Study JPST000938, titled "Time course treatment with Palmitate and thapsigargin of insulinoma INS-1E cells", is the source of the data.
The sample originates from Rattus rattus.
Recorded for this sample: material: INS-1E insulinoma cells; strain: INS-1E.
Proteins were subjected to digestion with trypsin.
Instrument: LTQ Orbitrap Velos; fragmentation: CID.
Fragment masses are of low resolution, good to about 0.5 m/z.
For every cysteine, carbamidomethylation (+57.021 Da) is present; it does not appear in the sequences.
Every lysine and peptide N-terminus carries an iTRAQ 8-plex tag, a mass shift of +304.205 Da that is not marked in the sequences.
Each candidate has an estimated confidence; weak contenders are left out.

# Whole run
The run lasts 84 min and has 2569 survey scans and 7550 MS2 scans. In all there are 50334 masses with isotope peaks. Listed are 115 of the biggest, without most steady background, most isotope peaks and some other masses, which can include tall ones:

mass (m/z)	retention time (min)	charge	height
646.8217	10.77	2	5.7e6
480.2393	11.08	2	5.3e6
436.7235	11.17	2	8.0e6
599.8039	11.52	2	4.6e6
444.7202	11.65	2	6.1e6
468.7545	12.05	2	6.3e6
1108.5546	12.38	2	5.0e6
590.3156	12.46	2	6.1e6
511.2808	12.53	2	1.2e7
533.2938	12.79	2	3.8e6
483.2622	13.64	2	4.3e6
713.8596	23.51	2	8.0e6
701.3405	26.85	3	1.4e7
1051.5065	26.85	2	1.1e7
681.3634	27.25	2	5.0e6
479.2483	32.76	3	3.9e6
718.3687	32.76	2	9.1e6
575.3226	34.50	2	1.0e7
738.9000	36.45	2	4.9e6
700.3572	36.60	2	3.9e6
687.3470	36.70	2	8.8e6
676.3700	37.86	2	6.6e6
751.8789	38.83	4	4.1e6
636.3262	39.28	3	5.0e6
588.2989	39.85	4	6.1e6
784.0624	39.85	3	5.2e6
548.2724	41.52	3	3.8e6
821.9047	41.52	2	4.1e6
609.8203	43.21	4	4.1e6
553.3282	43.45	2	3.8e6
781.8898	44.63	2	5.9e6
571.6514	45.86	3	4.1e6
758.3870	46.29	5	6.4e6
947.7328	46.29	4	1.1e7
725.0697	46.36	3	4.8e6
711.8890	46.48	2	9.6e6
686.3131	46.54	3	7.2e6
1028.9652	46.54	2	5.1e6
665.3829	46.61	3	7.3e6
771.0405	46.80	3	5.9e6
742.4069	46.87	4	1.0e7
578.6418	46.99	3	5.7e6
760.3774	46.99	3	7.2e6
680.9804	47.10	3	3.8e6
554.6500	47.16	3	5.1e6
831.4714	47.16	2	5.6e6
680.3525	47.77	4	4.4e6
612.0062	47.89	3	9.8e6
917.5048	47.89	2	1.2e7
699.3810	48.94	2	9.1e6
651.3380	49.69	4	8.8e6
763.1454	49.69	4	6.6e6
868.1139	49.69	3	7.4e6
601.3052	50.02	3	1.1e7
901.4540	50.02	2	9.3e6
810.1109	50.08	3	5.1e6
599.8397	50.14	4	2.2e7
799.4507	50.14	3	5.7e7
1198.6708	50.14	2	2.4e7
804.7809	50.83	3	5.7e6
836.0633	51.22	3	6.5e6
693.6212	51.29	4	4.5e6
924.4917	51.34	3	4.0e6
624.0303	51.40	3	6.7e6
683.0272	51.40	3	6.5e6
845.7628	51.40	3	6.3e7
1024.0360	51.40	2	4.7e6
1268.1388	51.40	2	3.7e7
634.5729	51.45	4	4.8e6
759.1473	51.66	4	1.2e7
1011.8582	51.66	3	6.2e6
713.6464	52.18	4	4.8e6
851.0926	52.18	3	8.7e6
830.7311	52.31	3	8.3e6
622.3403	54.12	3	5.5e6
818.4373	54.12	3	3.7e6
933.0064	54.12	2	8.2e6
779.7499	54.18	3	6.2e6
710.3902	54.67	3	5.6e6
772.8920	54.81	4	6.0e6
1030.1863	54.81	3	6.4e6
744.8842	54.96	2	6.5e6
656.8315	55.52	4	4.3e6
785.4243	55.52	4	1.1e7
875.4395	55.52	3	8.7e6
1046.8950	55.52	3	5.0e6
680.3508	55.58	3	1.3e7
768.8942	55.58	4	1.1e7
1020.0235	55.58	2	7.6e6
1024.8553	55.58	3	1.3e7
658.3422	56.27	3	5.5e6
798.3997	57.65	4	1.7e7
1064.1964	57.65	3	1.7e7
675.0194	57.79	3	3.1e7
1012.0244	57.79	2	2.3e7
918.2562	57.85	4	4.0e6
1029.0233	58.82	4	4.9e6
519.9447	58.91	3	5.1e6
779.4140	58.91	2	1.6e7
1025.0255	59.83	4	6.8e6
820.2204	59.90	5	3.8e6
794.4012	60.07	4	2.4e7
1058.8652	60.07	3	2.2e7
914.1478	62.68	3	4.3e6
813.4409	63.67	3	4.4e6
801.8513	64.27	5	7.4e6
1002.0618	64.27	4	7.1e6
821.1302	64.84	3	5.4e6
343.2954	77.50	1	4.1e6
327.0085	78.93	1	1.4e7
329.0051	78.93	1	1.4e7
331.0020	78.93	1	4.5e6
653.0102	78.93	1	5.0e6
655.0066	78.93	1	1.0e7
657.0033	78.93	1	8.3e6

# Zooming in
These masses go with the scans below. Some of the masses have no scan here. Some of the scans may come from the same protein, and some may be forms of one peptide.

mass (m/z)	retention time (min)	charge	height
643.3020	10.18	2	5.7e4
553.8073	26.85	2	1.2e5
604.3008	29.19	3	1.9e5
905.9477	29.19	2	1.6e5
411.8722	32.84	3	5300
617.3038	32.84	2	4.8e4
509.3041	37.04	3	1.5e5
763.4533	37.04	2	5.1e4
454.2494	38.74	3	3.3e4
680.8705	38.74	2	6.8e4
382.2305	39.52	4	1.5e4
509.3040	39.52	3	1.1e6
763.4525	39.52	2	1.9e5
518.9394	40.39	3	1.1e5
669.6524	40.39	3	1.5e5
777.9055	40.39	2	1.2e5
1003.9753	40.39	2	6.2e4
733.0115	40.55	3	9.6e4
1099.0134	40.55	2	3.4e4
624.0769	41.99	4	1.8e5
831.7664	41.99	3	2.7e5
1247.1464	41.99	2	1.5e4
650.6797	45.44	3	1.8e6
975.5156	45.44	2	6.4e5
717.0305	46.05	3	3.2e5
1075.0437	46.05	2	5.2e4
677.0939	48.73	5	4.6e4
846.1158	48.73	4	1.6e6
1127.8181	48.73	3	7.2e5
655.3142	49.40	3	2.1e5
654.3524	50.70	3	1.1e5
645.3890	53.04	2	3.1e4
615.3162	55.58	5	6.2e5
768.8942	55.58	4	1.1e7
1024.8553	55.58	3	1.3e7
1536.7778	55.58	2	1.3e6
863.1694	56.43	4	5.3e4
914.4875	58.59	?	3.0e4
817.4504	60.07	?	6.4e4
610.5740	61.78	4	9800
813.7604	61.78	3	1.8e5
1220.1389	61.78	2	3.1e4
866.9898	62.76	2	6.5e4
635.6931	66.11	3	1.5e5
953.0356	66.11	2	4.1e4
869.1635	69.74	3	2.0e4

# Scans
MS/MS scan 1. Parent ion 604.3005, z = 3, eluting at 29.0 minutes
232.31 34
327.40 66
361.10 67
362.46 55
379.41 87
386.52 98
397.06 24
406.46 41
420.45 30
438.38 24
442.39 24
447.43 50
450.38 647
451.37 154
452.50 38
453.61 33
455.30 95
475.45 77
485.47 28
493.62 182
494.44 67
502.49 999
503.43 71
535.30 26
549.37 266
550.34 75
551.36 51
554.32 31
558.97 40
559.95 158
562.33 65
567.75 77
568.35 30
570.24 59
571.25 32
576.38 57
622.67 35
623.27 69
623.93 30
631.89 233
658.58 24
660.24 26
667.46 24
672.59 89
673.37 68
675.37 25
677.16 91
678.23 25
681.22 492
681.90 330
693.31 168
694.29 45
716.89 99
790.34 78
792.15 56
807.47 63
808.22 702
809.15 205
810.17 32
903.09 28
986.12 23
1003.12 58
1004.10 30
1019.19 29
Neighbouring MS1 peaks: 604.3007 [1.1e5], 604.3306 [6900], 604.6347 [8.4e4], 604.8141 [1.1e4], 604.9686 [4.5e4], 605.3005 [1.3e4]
Putative IDs:
- TSSLDPNDQVAM[Oxidation]GR - confident
Annotation: y2 at 232.31, y3 at 379.41, y4 at 450.38, y5 at 549.37, y6 at 677.16, y9++ at 502.49, y10++ at 559.95, b1 at 406.46, b4 at 693.31, b5 at 808.22, b9++ at 631.89, b10++ at 681.22, b11++ at 716.89, b10-H2O++ at 672.59, b2 or y9-H2O++ at 493.62, y4 M+1 at 451.37, y5 M+1 at 550.34, y6 M+1 at 678.23, b4 M+1 at 694.29, b5 M+1 at 809.15

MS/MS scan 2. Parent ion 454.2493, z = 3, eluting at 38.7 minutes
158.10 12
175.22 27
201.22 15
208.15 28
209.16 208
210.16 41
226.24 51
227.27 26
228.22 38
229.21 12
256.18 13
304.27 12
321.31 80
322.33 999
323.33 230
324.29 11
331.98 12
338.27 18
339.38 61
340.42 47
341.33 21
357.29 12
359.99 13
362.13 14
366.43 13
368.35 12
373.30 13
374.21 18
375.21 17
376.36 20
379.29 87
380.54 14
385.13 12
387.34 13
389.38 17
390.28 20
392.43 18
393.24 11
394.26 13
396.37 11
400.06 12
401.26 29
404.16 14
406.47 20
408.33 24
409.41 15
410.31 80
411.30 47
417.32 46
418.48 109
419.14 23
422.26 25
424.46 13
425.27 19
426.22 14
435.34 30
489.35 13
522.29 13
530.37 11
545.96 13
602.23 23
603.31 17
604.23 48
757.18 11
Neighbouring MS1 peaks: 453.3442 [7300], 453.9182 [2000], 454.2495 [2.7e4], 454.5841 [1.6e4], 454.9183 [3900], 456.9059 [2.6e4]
Putative IDs:
- ALDPGGELER - confident
Annotation: y1 at 175.22, y3 at 417.32, y3++ at 209.16, y7++ at 379.29, b1 at 376.36, b3 at 604.23, b6++ at 408.33

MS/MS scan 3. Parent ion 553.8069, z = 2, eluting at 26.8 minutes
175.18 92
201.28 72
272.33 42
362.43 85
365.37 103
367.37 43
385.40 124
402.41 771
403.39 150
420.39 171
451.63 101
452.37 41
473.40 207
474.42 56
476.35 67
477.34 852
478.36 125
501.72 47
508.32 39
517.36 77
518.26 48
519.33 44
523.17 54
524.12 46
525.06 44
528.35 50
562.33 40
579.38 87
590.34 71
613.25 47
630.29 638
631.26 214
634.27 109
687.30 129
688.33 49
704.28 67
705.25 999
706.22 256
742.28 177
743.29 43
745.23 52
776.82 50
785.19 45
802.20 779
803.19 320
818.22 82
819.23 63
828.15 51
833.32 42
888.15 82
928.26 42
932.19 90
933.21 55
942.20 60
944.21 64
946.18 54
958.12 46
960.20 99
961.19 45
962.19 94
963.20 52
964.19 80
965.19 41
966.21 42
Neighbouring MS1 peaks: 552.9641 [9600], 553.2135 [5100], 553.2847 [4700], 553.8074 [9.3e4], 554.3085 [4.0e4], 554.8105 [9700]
Putative IDs:
- GDLDLNR - confident
Annotation: y1 at 175.18, y3 at 402.41, y4 at 517.36, y5 at 630.29, b1 at 362.43, b2 at 477.34, b3 at 590.34, b4 at 705.25, b5 at 818.22, y5-NH3 at 613.25, b4-H2O at 687.30, a3 at 562.33, y3 M+1 at 403.39, b2 M+1 at 478.36, y5 M+1 at 631.26, b4-H2O M+1 at 688.33, b4 M+1 at 706.22

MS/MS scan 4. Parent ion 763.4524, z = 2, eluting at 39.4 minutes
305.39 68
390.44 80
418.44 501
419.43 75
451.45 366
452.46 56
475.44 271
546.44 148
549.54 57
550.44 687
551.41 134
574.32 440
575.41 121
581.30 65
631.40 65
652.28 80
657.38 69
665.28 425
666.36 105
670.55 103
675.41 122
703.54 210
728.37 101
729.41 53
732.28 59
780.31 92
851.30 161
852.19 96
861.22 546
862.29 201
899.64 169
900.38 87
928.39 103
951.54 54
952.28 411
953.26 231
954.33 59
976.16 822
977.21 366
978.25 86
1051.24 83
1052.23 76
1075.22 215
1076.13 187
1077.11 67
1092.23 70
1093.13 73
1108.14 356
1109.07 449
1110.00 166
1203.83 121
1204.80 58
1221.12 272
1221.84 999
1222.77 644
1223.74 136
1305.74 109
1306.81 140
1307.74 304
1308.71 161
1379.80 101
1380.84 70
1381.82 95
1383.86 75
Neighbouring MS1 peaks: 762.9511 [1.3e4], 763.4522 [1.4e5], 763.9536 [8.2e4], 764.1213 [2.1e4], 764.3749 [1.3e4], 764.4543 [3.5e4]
Putative IDs:
- LGVTADDVK - confident
Annotation: y1 at 451.45, y2 at 550.44, y3 at 665.28, y4 at 780.31, y5 at 851.30, y6 at 952.28, y7 at 1051.24, y8 at 1108.14, b1 at 418.44, b3 at 574.32, b4 at 675.41, b6 at 861.22, b7 at 976.16, b8 at 1075.22, b4-H2O at 657.38, b5-H2O at 728.37, b1 M+1 at 419.43, y1 M+1 at 452.46, y2 M+1 at 551.41, b3 M+1 at 575.41, y3 M+1 at 666.36, b5-H2O M+1 at 729.41, y5 M+1 at 852.19, b6 M+1 at 862.29, y6 M+1 at 953.26, b7 M+1 at 977.21

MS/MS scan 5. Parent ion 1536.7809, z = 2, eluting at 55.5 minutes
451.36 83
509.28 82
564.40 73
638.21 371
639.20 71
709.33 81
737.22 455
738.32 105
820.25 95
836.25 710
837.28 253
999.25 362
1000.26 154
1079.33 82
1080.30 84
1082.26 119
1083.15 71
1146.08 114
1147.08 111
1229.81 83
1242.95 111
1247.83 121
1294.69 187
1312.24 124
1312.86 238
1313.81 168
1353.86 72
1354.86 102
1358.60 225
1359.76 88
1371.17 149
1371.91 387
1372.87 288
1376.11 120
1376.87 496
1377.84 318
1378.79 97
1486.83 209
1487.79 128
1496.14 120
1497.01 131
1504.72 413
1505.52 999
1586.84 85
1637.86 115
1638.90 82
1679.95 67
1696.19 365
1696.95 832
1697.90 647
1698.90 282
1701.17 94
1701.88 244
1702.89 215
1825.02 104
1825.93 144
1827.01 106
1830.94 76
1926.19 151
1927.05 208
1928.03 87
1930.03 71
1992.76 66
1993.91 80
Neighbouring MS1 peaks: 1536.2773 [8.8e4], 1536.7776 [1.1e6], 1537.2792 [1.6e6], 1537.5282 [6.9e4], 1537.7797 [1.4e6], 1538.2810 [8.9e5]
Putative IDs:
- GFEVVYM[Oxidation]TEPIDEYCVQQLK - confident
Annotation: y1 at 451.36, y2 at 564.40, y7 at 1242.95, y8 at 1371.91, y9 at 1486.83, y11 at 1696.95, y12 at 1825.93, y13 at 1927.05, b2 at 509.28, b3 at 638.21, b4 at 737.22, b5 at 836.25, b6 at 999.25, b8 at 1247.83, b9 at 1376.87, b11 at 1586.84, b12 at 1701.88, b13 at 1830.94, y8-H2O at 1353.86, y8-NH3 at 1354.86, y11-NH3 at 1679.95, b8-H2O at 1229.81, b9-H2O at 1358.60, a4 at 709.33, b3 M+1 at 639.20, b4 M+1 at 738.32, b5 M+1 at 837.28, b6 M+1 at 1000.26, b9-H2O M+1 at 1359.76, y8 M+1 at 1372.87, b9 M+1 at 1377.84, y9 M+1 at 1487.79, y11 M+1 at 1697.90, b12 M+1 at 1702.89, y12 M+1 at 1827.01, y13 M+1 at 1928.03

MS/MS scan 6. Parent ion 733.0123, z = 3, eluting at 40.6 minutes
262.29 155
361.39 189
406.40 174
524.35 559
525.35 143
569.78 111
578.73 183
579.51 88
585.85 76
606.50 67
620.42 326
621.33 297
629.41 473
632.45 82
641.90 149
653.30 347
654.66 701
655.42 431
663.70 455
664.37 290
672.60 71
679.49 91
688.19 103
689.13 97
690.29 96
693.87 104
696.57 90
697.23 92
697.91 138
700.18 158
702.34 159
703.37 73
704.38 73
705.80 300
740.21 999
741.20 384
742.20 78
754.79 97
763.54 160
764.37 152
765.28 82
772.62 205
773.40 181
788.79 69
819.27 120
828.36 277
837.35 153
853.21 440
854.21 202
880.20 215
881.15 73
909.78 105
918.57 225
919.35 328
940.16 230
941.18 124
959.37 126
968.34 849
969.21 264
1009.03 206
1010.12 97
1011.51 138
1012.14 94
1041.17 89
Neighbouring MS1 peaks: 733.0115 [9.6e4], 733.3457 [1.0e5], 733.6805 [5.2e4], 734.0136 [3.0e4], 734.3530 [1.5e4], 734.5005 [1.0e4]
Putative IDs:
- TSQSGDEM[Oxidation]TSLSEYVSR - confident
Annotation: y4 at 524.35, y5 at 653.30, y6 at 740.21, y7 at 853.21, y8 at 940.16, y14++ at 788.79, b6 at 880.20, b8++ at 578.73, b9++ at 629.41, b10++ at 672.60, b12++ at 772.62, b13++ at 837.35, b14++ at 919.35, b15++ at 968.34, b16++ at 1012.14, y10-H2O++ at 585.85, b8-H2O++ at 569.78, b9-H2O++ at 620.42, b10-H2O++ at 663.70, b13-H2O++ at 828.36, b15-H2O++ at 959.37, y4 M+1 at 525.35, y6 M+1 at 741.20, y7 M+1 at 854.21, b6 M+1 at 881.15, y8 M+1 at 941.18

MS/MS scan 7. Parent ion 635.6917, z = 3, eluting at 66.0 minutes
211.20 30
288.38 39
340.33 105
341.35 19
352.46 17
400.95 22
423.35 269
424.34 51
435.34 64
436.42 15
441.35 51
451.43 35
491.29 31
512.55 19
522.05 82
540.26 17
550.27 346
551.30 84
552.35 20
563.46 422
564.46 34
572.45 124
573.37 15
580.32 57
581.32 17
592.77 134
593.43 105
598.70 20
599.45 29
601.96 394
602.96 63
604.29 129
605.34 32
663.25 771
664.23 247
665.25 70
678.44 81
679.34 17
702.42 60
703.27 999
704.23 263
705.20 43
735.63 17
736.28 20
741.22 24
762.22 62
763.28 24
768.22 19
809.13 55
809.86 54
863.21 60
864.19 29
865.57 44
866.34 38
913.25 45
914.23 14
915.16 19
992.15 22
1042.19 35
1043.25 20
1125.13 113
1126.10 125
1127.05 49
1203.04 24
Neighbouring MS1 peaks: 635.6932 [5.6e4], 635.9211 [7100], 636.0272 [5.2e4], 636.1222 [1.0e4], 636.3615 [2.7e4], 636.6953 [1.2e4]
Putative IDs:
- GELVPLETVLDM[Oxidation]LR - confident
Annotation: y3 at 435.34, y4 at 550.27, y5 at 663.25, y6 at 762.22, y7 at 863.21, y10++ at 601.96, b2 at 491.29, b3 at 604.29, b4 at 703.27, b7++ at 522.05, b8++ at 572.45, b10++ at 678.44, y7-H2O++ at 423.35, y10-H2O++ at 592.77, b8-H2O++ at 563.46, y3 M+1 at 436.42, y4 M+1 at 551.30, b3 M+1 at 605.34, y5 M+1 at 664.23, b4 M+1 at 704.23, y6 M+1 at 763.28, y7 M+1 at 864.19

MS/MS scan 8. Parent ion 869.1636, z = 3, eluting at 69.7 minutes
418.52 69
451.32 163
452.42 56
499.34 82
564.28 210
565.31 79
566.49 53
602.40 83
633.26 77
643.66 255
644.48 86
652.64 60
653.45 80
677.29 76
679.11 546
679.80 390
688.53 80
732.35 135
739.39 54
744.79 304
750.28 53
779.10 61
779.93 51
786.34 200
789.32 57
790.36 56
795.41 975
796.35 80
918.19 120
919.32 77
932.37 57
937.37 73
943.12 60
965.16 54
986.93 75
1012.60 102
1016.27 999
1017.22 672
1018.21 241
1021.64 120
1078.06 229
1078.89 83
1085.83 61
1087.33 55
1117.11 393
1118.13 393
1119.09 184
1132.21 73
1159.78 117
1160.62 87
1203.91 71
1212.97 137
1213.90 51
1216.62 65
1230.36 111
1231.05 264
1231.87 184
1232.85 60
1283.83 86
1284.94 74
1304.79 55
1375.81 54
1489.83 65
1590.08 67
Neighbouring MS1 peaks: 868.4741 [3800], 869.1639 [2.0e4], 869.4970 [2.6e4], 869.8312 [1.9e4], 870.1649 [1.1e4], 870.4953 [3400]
Putative IDs:
- LNSLGEVDATALTPELLLYIR - confident
Annotation: y3 at 451.32, y4 at 564.28, y5 at 677.29, y8 at 1016.27, y17++ at 937.37, b4 at 732.35, b5 at 789.32, b6 at 918.19, b10 at 1304.79, b11 at 1375.81, b11++ at 688.53, b12++ at 744.79, b16++ at 965.16, b17++ at 1021.64, b18++ at 1078.06, b19++ at 1159.78, b10-H2O++ at 643.66, b11-H2O++ at 679.11, b17-H2O++ at 1012.60, b9++ or b3-NH3 at 602.40, b13++ or y14++ at 795.41, y3 M+1 at 452.42, y4 M+1 at 565.31, y8 M+1 at 1017.22

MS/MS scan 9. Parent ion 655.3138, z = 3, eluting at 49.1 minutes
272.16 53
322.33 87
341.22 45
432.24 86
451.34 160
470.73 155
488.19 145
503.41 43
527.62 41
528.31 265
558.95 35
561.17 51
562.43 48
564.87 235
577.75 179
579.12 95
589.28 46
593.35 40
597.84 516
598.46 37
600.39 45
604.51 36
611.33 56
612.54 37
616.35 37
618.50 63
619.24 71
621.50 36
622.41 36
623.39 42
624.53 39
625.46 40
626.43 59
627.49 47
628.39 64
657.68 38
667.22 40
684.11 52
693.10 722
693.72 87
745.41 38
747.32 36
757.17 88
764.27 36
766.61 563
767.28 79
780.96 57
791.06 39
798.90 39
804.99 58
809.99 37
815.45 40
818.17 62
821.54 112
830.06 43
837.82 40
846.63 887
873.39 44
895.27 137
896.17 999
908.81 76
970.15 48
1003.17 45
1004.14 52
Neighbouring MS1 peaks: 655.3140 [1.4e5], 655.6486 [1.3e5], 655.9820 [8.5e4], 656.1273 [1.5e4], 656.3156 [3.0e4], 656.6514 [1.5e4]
Putative IDs: unassigned

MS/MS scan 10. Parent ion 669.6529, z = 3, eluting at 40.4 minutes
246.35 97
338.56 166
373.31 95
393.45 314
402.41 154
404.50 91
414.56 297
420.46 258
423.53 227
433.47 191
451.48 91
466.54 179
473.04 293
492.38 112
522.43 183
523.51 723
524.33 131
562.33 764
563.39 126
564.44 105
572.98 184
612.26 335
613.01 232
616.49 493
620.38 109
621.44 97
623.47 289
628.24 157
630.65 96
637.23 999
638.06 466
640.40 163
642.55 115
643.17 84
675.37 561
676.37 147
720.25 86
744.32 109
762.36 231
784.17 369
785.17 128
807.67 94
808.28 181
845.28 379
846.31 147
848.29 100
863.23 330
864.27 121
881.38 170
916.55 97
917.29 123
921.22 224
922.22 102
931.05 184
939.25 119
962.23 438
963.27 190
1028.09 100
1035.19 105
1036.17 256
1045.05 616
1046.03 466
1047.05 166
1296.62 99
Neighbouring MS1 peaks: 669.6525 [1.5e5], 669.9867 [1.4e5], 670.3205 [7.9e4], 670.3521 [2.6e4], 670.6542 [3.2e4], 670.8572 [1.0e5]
Putative IDs:
- QELSTVNM[Oxidation]M[Oxidation]DEFAR - confident
Annotation: y3 at 393.45, y5 at 637.23, y6 at 784.17, y7++ at 466.54, y8 at 1045.05, y8++ at 523.51, y9++ at 572.98, y10++ at 623.47, b2 at 562.33, b3 at 675.37, b4 at 762.36, b5 at 863.23, b8++ at 612.26, b11++ at 808.28, b12++ at 881.38, b13++ at 917.29, b4-H2O at 744.32, b2 M+1 at 563.39, y5 M+1 at 638.06, b3 M+1 at 676.37, y6 M+1 at 785.17, b5 M+1 at 864.27, y8 M+1 at 1046.03

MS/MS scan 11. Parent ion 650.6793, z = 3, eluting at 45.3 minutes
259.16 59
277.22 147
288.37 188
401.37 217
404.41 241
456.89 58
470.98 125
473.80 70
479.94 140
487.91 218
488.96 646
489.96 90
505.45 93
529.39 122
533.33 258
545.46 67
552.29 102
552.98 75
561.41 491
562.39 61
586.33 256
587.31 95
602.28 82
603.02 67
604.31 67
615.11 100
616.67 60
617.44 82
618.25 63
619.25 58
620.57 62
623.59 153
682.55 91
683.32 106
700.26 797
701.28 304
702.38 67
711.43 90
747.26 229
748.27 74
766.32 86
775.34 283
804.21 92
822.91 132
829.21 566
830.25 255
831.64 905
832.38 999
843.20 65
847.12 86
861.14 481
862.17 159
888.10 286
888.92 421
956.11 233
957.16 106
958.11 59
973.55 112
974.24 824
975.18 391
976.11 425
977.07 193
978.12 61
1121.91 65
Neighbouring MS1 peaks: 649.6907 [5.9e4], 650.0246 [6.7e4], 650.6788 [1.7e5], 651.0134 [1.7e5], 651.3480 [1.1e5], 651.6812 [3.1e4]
Putative IDs:
- VEVDGGIM[Oxidation]EGGGQILR - confident
Annotation: y3 at 401.37, y4 at 529.39, y5 at 586.33, y7 at 700.26, y8 at 829.21, y9 at 976.11, y9++ at 488.96, y10++ at 545.46, y12++ at 602.28, b2 at 533.33, b4 at 747.26, b5 at 804.21, b6 at 861.14, b7 at 974.24, b8++ at 561.41, b11++ at 682.55, b12++ at 711.43, b13++ at 775.34, b14++ at 832.38, b15++ at 888.92, b6-H2O at 843.20, b8-H2O++ at 552.29, b9-H2O++ at 616.67, b13-H2O++ at 766.32, b14-H2O++ at 822.91, a3 at 604.31, y5 M+1 at 587.31, y7 M+1 at 701.28, b4 M+1 at 748.27, y8 M+1 at 830.25, b6 M+1 at 862.17, b7 M+1 at 975.18, y9 M+1 at 977.07

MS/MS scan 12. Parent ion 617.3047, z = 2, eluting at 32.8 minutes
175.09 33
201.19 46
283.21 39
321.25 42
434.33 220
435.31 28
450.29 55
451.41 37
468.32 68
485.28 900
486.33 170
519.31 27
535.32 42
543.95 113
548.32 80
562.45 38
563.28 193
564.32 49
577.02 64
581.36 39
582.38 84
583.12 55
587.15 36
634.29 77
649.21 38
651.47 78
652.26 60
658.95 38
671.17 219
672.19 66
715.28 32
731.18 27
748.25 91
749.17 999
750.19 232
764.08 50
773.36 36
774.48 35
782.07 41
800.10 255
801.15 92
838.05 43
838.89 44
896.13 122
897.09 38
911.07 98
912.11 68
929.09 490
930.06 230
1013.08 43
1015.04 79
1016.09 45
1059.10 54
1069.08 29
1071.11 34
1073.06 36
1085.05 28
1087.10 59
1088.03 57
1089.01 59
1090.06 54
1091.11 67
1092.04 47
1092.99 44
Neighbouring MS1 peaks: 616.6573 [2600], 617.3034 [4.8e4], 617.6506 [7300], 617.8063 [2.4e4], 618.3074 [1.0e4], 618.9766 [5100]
Putative IDs:
- EEADFYR - confident
Annotation: y1 at 175.09, y3 at 485.28, y5 at 671.17, y6 at 800.10, b1 at 434.33, b2 at 563.28, b3 at 634.29, b4 at 749.17, b5 at 896.13, y4-NH3 at 583.12, b4-H2O at 731.18, a2 at 535.32, b1 M+1 at 435.31, y3 M+1 at 486.33, b2 M+1 at 564.32, y5 M+1 at 672.19, b4 M+1 at 750.19, y6 M+1 at 801.15, b5 M+1 at 897.09

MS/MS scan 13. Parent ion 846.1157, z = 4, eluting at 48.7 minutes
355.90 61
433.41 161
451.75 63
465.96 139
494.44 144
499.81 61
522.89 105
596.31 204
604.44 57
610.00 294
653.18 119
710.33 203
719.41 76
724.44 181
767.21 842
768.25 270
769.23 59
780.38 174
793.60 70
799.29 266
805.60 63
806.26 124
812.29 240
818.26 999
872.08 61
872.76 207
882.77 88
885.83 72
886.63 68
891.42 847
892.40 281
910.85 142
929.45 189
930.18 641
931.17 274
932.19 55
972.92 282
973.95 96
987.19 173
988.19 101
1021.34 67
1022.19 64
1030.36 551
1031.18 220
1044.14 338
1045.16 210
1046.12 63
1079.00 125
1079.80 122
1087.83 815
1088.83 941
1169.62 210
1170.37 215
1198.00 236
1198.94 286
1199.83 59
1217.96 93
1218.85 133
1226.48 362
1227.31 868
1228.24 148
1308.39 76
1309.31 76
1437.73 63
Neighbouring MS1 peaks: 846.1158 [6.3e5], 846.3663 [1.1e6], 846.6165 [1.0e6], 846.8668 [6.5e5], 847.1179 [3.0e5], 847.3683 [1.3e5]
Putative IDs:
- GAYGGGYGGYDDYNGYNDGYGFGSDRFGR - confident
Annotation: y9++ at 499.81, y13++ at 724.44, y14++ at 806.26, y17++ at 972.92, y18++ at 1030.36, y19++ at 1087.83, y20++ at 1169.62, y21++ at 1198.00, y22++ at 1226.48, y22+++ at 818.26, y23++ at 1308.39, y26+++ at 929.45, b3 at 596.31, b4 at 653.18, b5 at 710.33, b6 at 767.21, b7 at 930.18, b8 at 987.19, b9 at 1044.14, y18-H2O++ at 1021.34, y16++ or y24+++ at 891.42, b6 M+1 at 768.25, b7 M+1 at 931.17, b8 M+1 at 988.19, b9 M+1 at 1045.16

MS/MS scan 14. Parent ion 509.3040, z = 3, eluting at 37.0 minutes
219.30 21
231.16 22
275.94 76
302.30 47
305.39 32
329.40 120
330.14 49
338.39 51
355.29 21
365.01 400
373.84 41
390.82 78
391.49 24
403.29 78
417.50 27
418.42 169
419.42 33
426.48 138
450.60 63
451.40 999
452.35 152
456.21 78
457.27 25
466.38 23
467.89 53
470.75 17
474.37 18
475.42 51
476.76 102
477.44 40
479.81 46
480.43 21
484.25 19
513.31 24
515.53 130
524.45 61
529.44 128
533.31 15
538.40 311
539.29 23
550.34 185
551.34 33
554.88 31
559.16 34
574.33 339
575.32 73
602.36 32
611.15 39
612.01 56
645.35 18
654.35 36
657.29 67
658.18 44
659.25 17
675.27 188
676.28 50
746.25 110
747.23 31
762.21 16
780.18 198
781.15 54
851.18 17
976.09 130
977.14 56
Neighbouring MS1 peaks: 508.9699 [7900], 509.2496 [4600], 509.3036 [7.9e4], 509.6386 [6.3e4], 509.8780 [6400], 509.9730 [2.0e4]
Same neutral mass as scan 4, in a different charge state, but 2 min earlier. The peaks in common include that scan's b1, b3, b4, y1, y2 and y4.
Putative IDs:
- LGVTADDVK - confident
Annotation: y1 at 451.40, y2 at 550.34, y4 at 780.18, y4++ at 390.82, y5++ at 426.48, y6++ at 476.76, y8++ at 554.88, b1 at 418.42, b2 at 475.42, b3 at 574.33, b4 at 675.27, b5 at 746.25, b5++ at 373.84, b8++ at 538.40, b4-H2O++ at 329.40, b5-H2O++ at 365.01, b8-H2O++ at 529.44, b1 M+1 at 419.42, y1 M+1 at 452.35, y2 M+1 at 551.34, b3 M+1 at 575.32, b4 M+1 at 676.28, b5 M+1 at 747.23, y4 M+1 at 781.15

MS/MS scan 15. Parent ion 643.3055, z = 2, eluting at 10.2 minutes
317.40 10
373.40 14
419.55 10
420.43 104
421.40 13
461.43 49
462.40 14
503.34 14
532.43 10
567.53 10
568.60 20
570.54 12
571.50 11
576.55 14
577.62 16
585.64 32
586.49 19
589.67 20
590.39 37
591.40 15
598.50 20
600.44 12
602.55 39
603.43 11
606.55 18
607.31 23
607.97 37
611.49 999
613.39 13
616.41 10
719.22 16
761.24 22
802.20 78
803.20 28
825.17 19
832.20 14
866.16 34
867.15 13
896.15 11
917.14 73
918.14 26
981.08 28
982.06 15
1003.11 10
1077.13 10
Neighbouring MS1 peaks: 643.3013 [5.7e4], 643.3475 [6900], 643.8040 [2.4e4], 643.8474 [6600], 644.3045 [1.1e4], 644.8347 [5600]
Putative IDs:
- DM[Oxidation]EEASQR - fairly confident
Annotation: y4 at 461.43, y5 at 590.39, b1 at 420.43, b1 M+1 at 421.40, y4 M+1 at 462.40, y5 M+1 at 591.40

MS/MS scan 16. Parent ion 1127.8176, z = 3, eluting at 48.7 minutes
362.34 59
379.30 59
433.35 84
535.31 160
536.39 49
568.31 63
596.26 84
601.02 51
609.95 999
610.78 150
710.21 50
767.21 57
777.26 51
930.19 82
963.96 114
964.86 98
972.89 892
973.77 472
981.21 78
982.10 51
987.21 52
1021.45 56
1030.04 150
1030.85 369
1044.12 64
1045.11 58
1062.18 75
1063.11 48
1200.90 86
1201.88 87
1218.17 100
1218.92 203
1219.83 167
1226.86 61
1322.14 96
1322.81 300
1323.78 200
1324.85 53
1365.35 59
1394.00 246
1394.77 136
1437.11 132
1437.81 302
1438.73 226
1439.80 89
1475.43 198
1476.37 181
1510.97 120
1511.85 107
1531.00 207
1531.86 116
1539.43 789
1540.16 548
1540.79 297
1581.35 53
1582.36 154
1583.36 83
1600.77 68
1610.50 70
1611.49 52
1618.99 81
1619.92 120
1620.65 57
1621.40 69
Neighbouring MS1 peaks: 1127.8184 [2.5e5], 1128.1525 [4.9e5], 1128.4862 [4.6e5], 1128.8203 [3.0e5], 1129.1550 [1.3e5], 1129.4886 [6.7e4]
The same neutral mass as scan 13, in a different charge state and at about the same time. Shared peaks include scan 13's b3, y17++, y18++ and y22++.
Putative IDs:
- GAYGGGYGGYDDYNGYNDGYGFGSDRFGR - confident
Annotation: y3 at 379.30, y4 at 535.31, y11 at 1218.92, y11++ at 609.95, y17++ at 972.89, y18++ at 1030.85, y22++ at 1226.86, y25++ at 1365.35, y26++ at 1394.00, y27++ at 1475.43, y28++ at 1510.97, b2 at 433.35, b3 at 596.26, b11 at 1322.81, b12 at 1437.81, b13 at 1600.77, y4 M+1 at 536.39, y11 M+1 at 1219.83, b11 M+1 at 1323.78, b12 M+1 at 1438.73

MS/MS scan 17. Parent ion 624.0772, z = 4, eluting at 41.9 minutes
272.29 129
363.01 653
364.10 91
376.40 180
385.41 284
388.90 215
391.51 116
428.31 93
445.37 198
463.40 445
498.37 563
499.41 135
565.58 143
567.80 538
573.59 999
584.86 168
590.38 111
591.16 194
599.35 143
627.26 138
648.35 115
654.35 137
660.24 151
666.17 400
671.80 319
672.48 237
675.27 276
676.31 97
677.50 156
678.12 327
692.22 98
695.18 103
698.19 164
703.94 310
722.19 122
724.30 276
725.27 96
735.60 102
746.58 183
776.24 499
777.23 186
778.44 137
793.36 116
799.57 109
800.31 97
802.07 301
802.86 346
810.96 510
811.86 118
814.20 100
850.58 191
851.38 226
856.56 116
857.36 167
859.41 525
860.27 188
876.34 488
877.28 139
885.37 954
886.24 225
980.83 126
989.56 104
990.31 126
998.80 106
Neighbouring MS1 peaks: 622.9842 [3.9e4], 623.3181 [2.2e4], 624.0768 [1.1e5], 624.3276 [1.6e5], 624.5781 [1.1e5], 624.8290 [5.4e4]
Putative IDs:
- ASPDTPPERVDENGPELLPR - confident
Annotation: y2 at 272.29, y3 at 385.41, y4 at 498.37, y5 at 627.26, y6 at 724.30, y12++ at 698.19, y14++ at 810.96, y15++ at 859.41, y15+++ at 573.59, b1 at 376.40, b2 at 463.40, b4 at 675.27, b5 at 776.24, b10++ at 678.12, b11++ at 735.60, b14++ at 885.37, b16++ at 998.80, y4 M+1 at 499.41, b4 M+1 at 676.31, y6 M+1 at 725.27, b5 M+1 at 777.23

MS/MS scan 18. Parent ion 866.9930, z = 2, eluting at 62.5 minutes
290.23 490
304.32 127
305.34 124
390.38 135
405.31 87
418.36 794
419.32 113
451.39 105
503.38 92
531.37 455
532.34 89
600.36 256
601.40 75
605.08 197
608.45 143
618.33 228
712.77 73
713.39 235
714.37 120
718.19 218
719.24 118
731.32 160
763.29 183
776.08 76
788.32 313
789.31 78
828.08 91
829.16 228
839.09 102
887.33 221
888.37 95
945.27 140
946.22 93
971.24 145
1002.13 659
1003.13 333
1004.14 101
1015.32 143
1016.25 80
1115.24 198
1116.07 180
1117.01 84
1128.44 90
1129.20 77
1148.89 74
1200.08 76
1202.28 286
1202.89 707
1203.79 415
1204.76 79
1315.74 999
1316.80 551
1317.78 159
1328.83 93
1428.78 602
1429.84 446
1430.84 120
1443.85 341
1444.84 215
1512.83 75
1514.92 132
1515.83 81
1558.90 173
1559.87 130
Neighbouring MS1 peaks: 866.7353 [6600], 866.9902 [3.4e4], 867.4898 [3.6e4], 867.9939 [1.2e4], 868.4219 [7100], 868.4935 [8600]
Putative IDs:
- LLSLGVQLAEDDR - confident
Annotation: y2 at 290.23, y3 at 405.31, y5 at 605.08, y6 at 718.19, y8 at 945.27, y9 at 1002.13, y10 at 1115.24, y11 at 1202.28, y12 at 1315.74, b1 at 418.36, b2 at 531.37, b3 at 618.33, b4 at 731.32, b5 at 788.32, b6 at 887.33, b7 at 1015.32, b8 at 1128.44, b10 at 1328.83, b11 at 1443.85, b12 at 1558.90, b3-H2O at 600.36, b4-H2O at 713.39, a1 at 390.38, a2 at 503.38, b1 M+1 at 419.32, b2 M+1 at 532.34, b3-H2O M+1 at 601.40, b4-H2O M+1 at 714.37, y6 M+1 at 719.24, b5 M+1 at 789.31, b6 M+1 at 888.37, y8 M+1 at 946.22, y9 M+1 at 1003.13, b7 M+1 at 1016.25, y12 M+1 at 1316.80, b11 M+1 at 1444.84, b12 M+1 at 1559.87

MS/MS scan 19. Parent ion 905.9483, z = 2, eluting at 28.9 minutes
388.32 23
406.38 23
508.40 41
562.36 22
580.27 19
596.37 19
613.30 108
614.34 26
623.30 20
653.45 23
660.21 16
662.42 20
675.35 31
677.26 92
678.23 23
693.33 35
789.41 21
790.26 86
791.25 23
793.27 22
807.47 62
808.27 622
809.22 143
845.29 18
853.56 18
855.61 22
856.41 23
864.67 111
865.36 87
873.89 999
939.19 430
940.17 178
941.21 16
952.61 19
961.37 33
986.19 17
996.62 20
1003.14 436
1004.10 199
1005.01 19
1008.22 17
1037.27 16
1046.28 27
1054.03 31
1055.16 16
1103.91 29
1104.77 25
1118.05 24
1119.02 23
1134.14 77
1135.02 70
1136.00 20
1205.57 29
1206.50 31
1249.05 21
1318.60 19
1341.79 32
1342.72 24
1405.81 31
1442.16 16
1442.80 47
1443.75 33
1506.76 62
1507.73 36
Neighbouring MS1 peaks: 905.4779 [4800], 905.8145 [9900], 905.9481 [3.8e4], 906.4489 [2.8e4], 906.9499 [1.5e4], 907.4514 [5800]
The same neutral mass as scan 1, in a different charge state and at about the same time. Shared peaks include scan 1's b4, b5 and y6.
Putative IDs:
- TSSLDPNDQVAM[Oxidation]GR - fairly confident
Annotation: y6 at 677.26, y9 at 1003.14, b3 at 580.27, b4 at 693.33, b5 at 808.27, b3-H2O at 562.36, b4-H2O at 675.35, b5-H2O at 790.26, y6 M+1 at 678.23, b5-H2O M+1 at 791.25, b5 M+1 at 809.22, y9 M+1 at 1004.10

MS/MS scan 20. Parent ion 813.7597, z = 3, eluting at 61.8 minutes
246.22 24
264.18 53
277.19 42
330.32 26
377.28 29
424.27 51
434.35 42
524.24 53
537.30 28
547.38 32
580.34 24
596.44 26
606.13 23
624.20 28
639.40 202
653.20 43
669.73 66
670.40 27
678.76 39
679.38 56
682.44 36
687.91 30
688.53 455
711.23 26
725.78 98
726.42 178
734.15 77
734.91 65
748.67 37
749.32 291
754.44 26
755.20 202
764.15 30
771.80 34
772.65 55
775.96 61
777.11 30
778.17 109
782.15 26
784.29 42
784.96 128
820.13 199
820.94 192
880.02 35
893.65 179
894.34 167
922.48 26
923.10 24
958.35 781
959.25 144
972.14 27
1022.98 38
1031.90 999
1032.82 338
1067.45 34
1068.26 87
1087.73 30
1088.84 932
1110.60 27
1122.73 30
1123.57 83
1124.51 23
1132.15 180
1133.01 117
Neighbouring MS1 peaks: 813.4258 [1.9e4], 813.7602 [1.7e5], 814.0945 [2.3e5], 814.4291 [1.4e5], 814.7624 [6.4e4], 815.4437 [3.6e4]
Putative IDs:
- ELTEEKETAFEFLSSA - confident
Annotation: y3 at 264.18, y4 at 377.28, y5 at 524.24, y6 at 653.20, b1 at 434.35, b2 at 547.38, b8++ at 784.96, b10++ at 894.34, b11++ at 958.35, b12++ at 1031.90, b13++ at 1088.84, b14++ at 1132.15, b14-NH3++ or b14-H2O++ at 1123.57

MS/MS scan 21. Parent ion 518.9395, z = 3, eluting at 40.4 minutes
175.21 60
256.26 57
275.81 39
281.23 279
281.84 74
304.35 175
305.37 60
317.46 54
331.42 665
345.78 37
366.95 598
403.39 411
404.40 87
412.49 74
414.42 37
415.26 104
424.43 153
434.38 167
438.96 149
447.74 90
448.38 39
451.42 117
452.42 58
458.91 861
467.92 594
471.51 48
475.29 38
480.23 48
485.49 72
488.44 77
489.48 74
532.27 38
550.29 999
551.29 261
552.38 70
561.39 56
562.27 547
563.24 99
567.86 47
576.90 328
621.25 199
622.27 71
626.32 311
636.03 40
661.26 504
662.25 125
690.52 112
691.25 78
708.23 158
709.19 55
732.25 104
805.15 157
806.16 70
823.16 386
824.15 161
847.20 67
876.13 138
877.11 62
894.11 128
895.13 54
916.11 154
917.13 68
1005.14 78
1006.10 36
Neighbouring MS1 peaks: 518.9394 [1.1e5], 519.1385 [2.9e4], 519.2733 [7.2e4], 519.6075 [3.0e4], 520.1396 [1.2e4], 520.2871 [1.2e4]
Putative IDs:
- EQVAN[Deamidated]SAFVER - confident
Annotation: y1 at 175.21, y2 at 304.35, y3 at 403.39, y4 at 550.29, y5 at 621.25, y6 at 708.23, y7 at 823.16, y8++ at 447.74, y10++ at 561.39, b1 at 434.38, b2 at 562.27, b3 at 661.26, b3++ at 331.42, b4 at 732.25, b4++ at 366.95, b5++ at 424.43, b6++ at 467.92, b8++ at 576.90, b9++ at 626.32, y4-H2O at 532.27, b5-H2O++ at 415.26, b6-H2O++ at 458.91, y3 M+1 at 404.40, y4 M+1 at 551.29, b2 M+1 at 563.24, y5 M+1 at 622.27, b3 M+1 at 662.25, y6 M+1 at 709.19, y7 M+1 at 824.15

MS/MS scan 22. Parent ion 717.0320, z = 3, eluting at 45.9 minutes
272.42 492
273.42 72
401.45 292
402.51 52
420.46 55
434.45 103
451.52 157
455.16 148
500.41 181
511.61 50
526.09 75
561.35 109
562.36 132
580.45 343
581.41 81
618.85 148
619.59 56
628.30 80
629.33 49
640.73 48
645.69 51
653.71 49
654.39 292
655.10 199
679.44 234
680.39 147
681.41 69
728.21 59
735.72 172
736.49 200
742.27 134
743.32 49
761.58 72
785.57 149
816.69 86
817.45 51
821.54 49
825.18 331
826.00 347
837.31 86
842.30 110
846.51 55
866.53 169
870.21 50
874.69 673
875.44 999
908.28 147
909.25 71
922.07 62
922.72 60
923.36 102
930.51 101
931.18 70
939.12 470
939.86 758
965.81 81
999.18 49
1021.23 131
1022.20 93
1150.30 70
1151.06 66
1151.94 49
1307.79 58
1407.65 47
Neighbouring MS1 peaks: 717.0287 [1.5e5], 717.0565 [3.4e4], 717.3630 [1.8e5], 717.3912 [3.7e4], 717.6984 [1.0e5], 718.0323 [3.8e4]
Putative IDs:
- EAGFQALEEQNQVEPR - confident
Annotation: y2 at 272.42, y3 at 401.45, y5 at 628.30, y6 at 742.27, b1 at 434.45, b3 at 562.36, b5 at 837.31, b6 at 908.28, b10 at 1407.65, b11++ at 761.58, b12++ at 825.18, b13++ at 875.44, b14++ at 939.86, y13-H2O++ at 785.57, b12-H2O++ at 816.69, b14-H2O++ at 930.51, y4 or y8++ at 500.41, y3 M+1 at 402.51, y6 M+1 at 743.32, b6 M+1 at 909.25

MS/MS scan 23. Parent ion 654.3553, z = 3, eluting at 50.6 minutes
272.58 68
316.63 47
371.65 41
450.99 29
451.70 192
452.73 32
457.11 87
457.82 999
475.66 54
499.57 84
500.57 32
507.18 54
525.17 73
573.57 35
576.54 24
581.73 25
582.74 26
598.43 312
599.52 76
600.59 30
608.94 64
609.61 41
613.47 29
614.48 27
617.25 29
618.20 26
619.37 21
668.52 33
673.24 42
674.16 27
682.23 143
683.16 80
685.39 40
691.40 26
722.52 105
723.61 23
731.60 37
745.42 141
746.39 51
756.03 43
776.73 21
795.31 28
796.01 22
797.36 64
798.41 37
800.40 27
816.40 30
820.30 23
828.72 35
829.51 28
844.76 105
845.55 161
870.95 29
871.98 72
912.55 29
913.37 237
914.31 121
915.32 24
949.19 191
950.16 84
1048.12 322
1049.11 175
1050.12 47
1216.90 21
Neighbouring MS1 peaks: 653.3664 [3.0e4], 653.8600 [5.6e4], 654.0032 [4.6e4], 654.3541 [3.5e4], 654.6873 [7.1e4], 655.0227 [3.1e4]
Putative IDs:
- AAEDEEVPAFFK - confident
Annotation: y2 at 598.43, y3 at 745.42, y4 at 816.40, y5 at 913.37, y5++ at 457.11, b4 at 691.40, b5 at 820.30, b6 at 949.19, b7 at 1048.12, b10++ at 682.23, y2 M+1 at 599.52, y3 M+1 at 746.39, y5 M+1 at 914.31, b6 M+1 at 950.16, b7 M+1 at 1049.11

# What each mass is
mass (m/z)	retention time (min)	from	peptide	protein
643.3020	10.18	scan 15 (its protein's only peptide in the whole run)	DM[Oxidation]EEASQR	Cdkn1b (rests on one peptide)
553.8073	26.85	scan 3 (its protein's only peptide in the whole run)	GDLDLNR	Jmjd1c (rests on one peptide)
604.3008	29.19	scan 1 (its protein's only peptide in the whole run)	TSSLDPNDQVAM[Oxidation]GR	Aatf (rests on one peptide)
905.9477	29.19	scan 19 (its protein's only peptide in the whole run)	TSSLDPNDQVAM[Oxidation]GR	Aatf (rests on one peptide)
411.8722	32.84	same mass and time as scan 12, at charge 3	EEADFYR	Chd7
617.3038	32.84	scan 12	EEADFYR	Chd7
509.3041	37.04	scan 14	LGVTADDVK	Mdh1
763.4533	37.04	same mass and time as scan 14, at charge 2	LGVTADDVK	Mdh1
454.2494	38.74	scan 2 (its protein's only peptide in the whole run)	ALDPGGELER	Vma12 (rests on one peptide)
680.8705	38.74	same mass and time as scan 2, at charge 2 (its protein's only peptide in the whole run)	ALDPGGELER	Vma12 (rests on one peptide)
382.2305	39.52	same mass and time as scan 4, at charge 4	LGVTADDVK	Mdh1
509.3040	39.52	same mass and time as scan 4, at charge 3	LGVTADDVK	Mdh1
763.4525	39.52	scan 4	LGVTADDVK	Mdh1
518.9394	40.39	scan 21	EQVAN[Deamidated]SAFVER	Hsp90ab1
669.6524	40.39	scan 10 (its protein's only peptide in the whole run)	QELSTVNM[Oxidation]M[Oxidation]DEFAR	Get1 (rests on one peptide)
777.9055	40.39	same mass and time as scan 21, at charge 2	EQVAN[Deamidated]SAFVER	Hsp90ab1
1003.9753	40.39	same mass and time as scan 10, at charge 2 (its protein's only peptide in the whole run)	QELSTVNM[Oxidation]M[Oxidation]DEFAR	Get1 (rests on one peptide)
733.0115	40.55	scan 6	TSQSGDEM[Oxidation]TSLSEYVSR	Hsp90ab1
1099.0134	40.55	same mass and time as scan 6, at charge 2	TSQSGDEM[Oxidation]TSLSEYVSR	Hsp90ab1
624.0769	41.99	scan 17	ASPDTPPERVDENGPELLPR	Gcn1
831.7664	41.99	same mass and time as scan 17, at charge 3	ASPDTPPERVDENGPELLPR	Gcn1
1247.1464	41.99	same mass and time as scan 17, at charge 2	ASPDTPPERVDENGPELLPR	Gcn1
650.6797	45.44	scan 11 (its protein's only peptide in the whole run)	VEVDGGIM[Oxidation]EGGGQILR	Rtca (rests on one peptide)
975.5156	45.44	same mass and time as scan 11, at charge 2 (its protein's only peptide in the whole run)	VEVDGGIM[Oxidation]EGGGQILR	Rtca (rests on one peptide)
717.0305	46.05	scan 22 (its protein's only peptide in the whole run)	EAGFQALEEQNQVEPR	Golim4 (rests on one peptide)
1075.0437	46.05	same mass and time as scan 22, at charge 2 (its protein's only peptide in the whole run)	EAGFQALEEQNQVEPR	Golim4 (rests on one peptide)
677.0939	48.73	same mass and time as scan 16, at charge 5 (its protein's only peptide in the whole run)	GAYGGGYGGYDDYNGYNDGYGFGSDRFGR	Hnrnph1 (rests on one peptide)
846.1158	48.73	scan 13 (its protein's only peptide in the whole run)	GAYGGGYGGYDDYNGYNDGYGFGSDRFGR	Hnrnph1 (rests on one peptide)
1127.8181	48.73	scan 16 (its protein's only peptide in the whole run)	GAYGGGYGGYDDYNGYNDGYGFGSDRFGR	Hnrnph1 (rests on one peptide)
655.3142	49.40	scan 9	unassigned	-
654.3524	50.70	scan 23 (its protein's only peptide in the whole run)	AAEDEEVPAFFK	Dpysl2 (rests on one peptide)
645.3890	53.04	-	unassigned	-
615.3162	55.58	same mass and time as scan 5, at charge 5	GFEVVYM[Oxidation]TEPIDEYCVQQLK	Hsp90ab1
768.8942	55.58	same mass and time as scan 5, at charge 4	GFEVVYM[Oxidation]TEPIDEYCVQQLK	Hsp90ab1
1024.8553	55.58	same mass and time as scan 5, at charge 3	GFEVVYM[Oxidation]TEPIDEYCVQQLK	Hsp90ab1
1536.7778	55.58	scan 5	GFEVVYM[Oxidation]TEPIDEYCVQQLK	Hsp90ab1
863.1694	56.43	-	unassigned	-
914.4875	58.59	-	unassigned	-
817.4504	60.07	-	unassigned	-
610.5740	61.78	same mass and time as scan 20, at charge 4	ELTEEKETAFEFLSSA	Mdh1
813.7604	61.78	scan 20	ELTEEKETAFEFLSSA	Mdh1
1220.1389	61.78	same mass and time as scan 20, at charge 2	ELTEEKETAFEFLSSA	Mdh1
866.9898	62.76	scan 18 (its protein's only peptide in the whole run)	LLSLGVQLAEDDR	Peg3 (rests on one peptide)
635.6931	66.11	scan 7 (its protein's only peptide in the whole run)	GELVPLETVLDM[Oxidation]LR	Ak1 (rests on one peptide)
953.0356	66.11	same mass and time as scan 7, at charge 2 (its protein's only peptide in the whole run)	GELVPLETVLDM[Oxidation]LR	Ak1 (rests on one peptide)
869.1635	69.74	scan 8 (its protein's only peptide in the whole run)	LNSLGEVDATALTPELLLYIR	Scfd2 (rests on one peptide)

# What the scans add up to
- Scans 4, 14 and 20: 2 peptides of Malate dehydrogenase, cytoplasmic (Mdh1, O88989, Rattus norvegicus). These scans cover residues 171-179 and 319-334 of its 334 residues.
- Scans 5, 6 and 21: 3 peptides of Heat shock protein HSP 90-beta (Hsp90ab1, P34058, Rattus norvegicus). These scans cover residues 459-475, 492-502 and 507-526 of its 724 residues.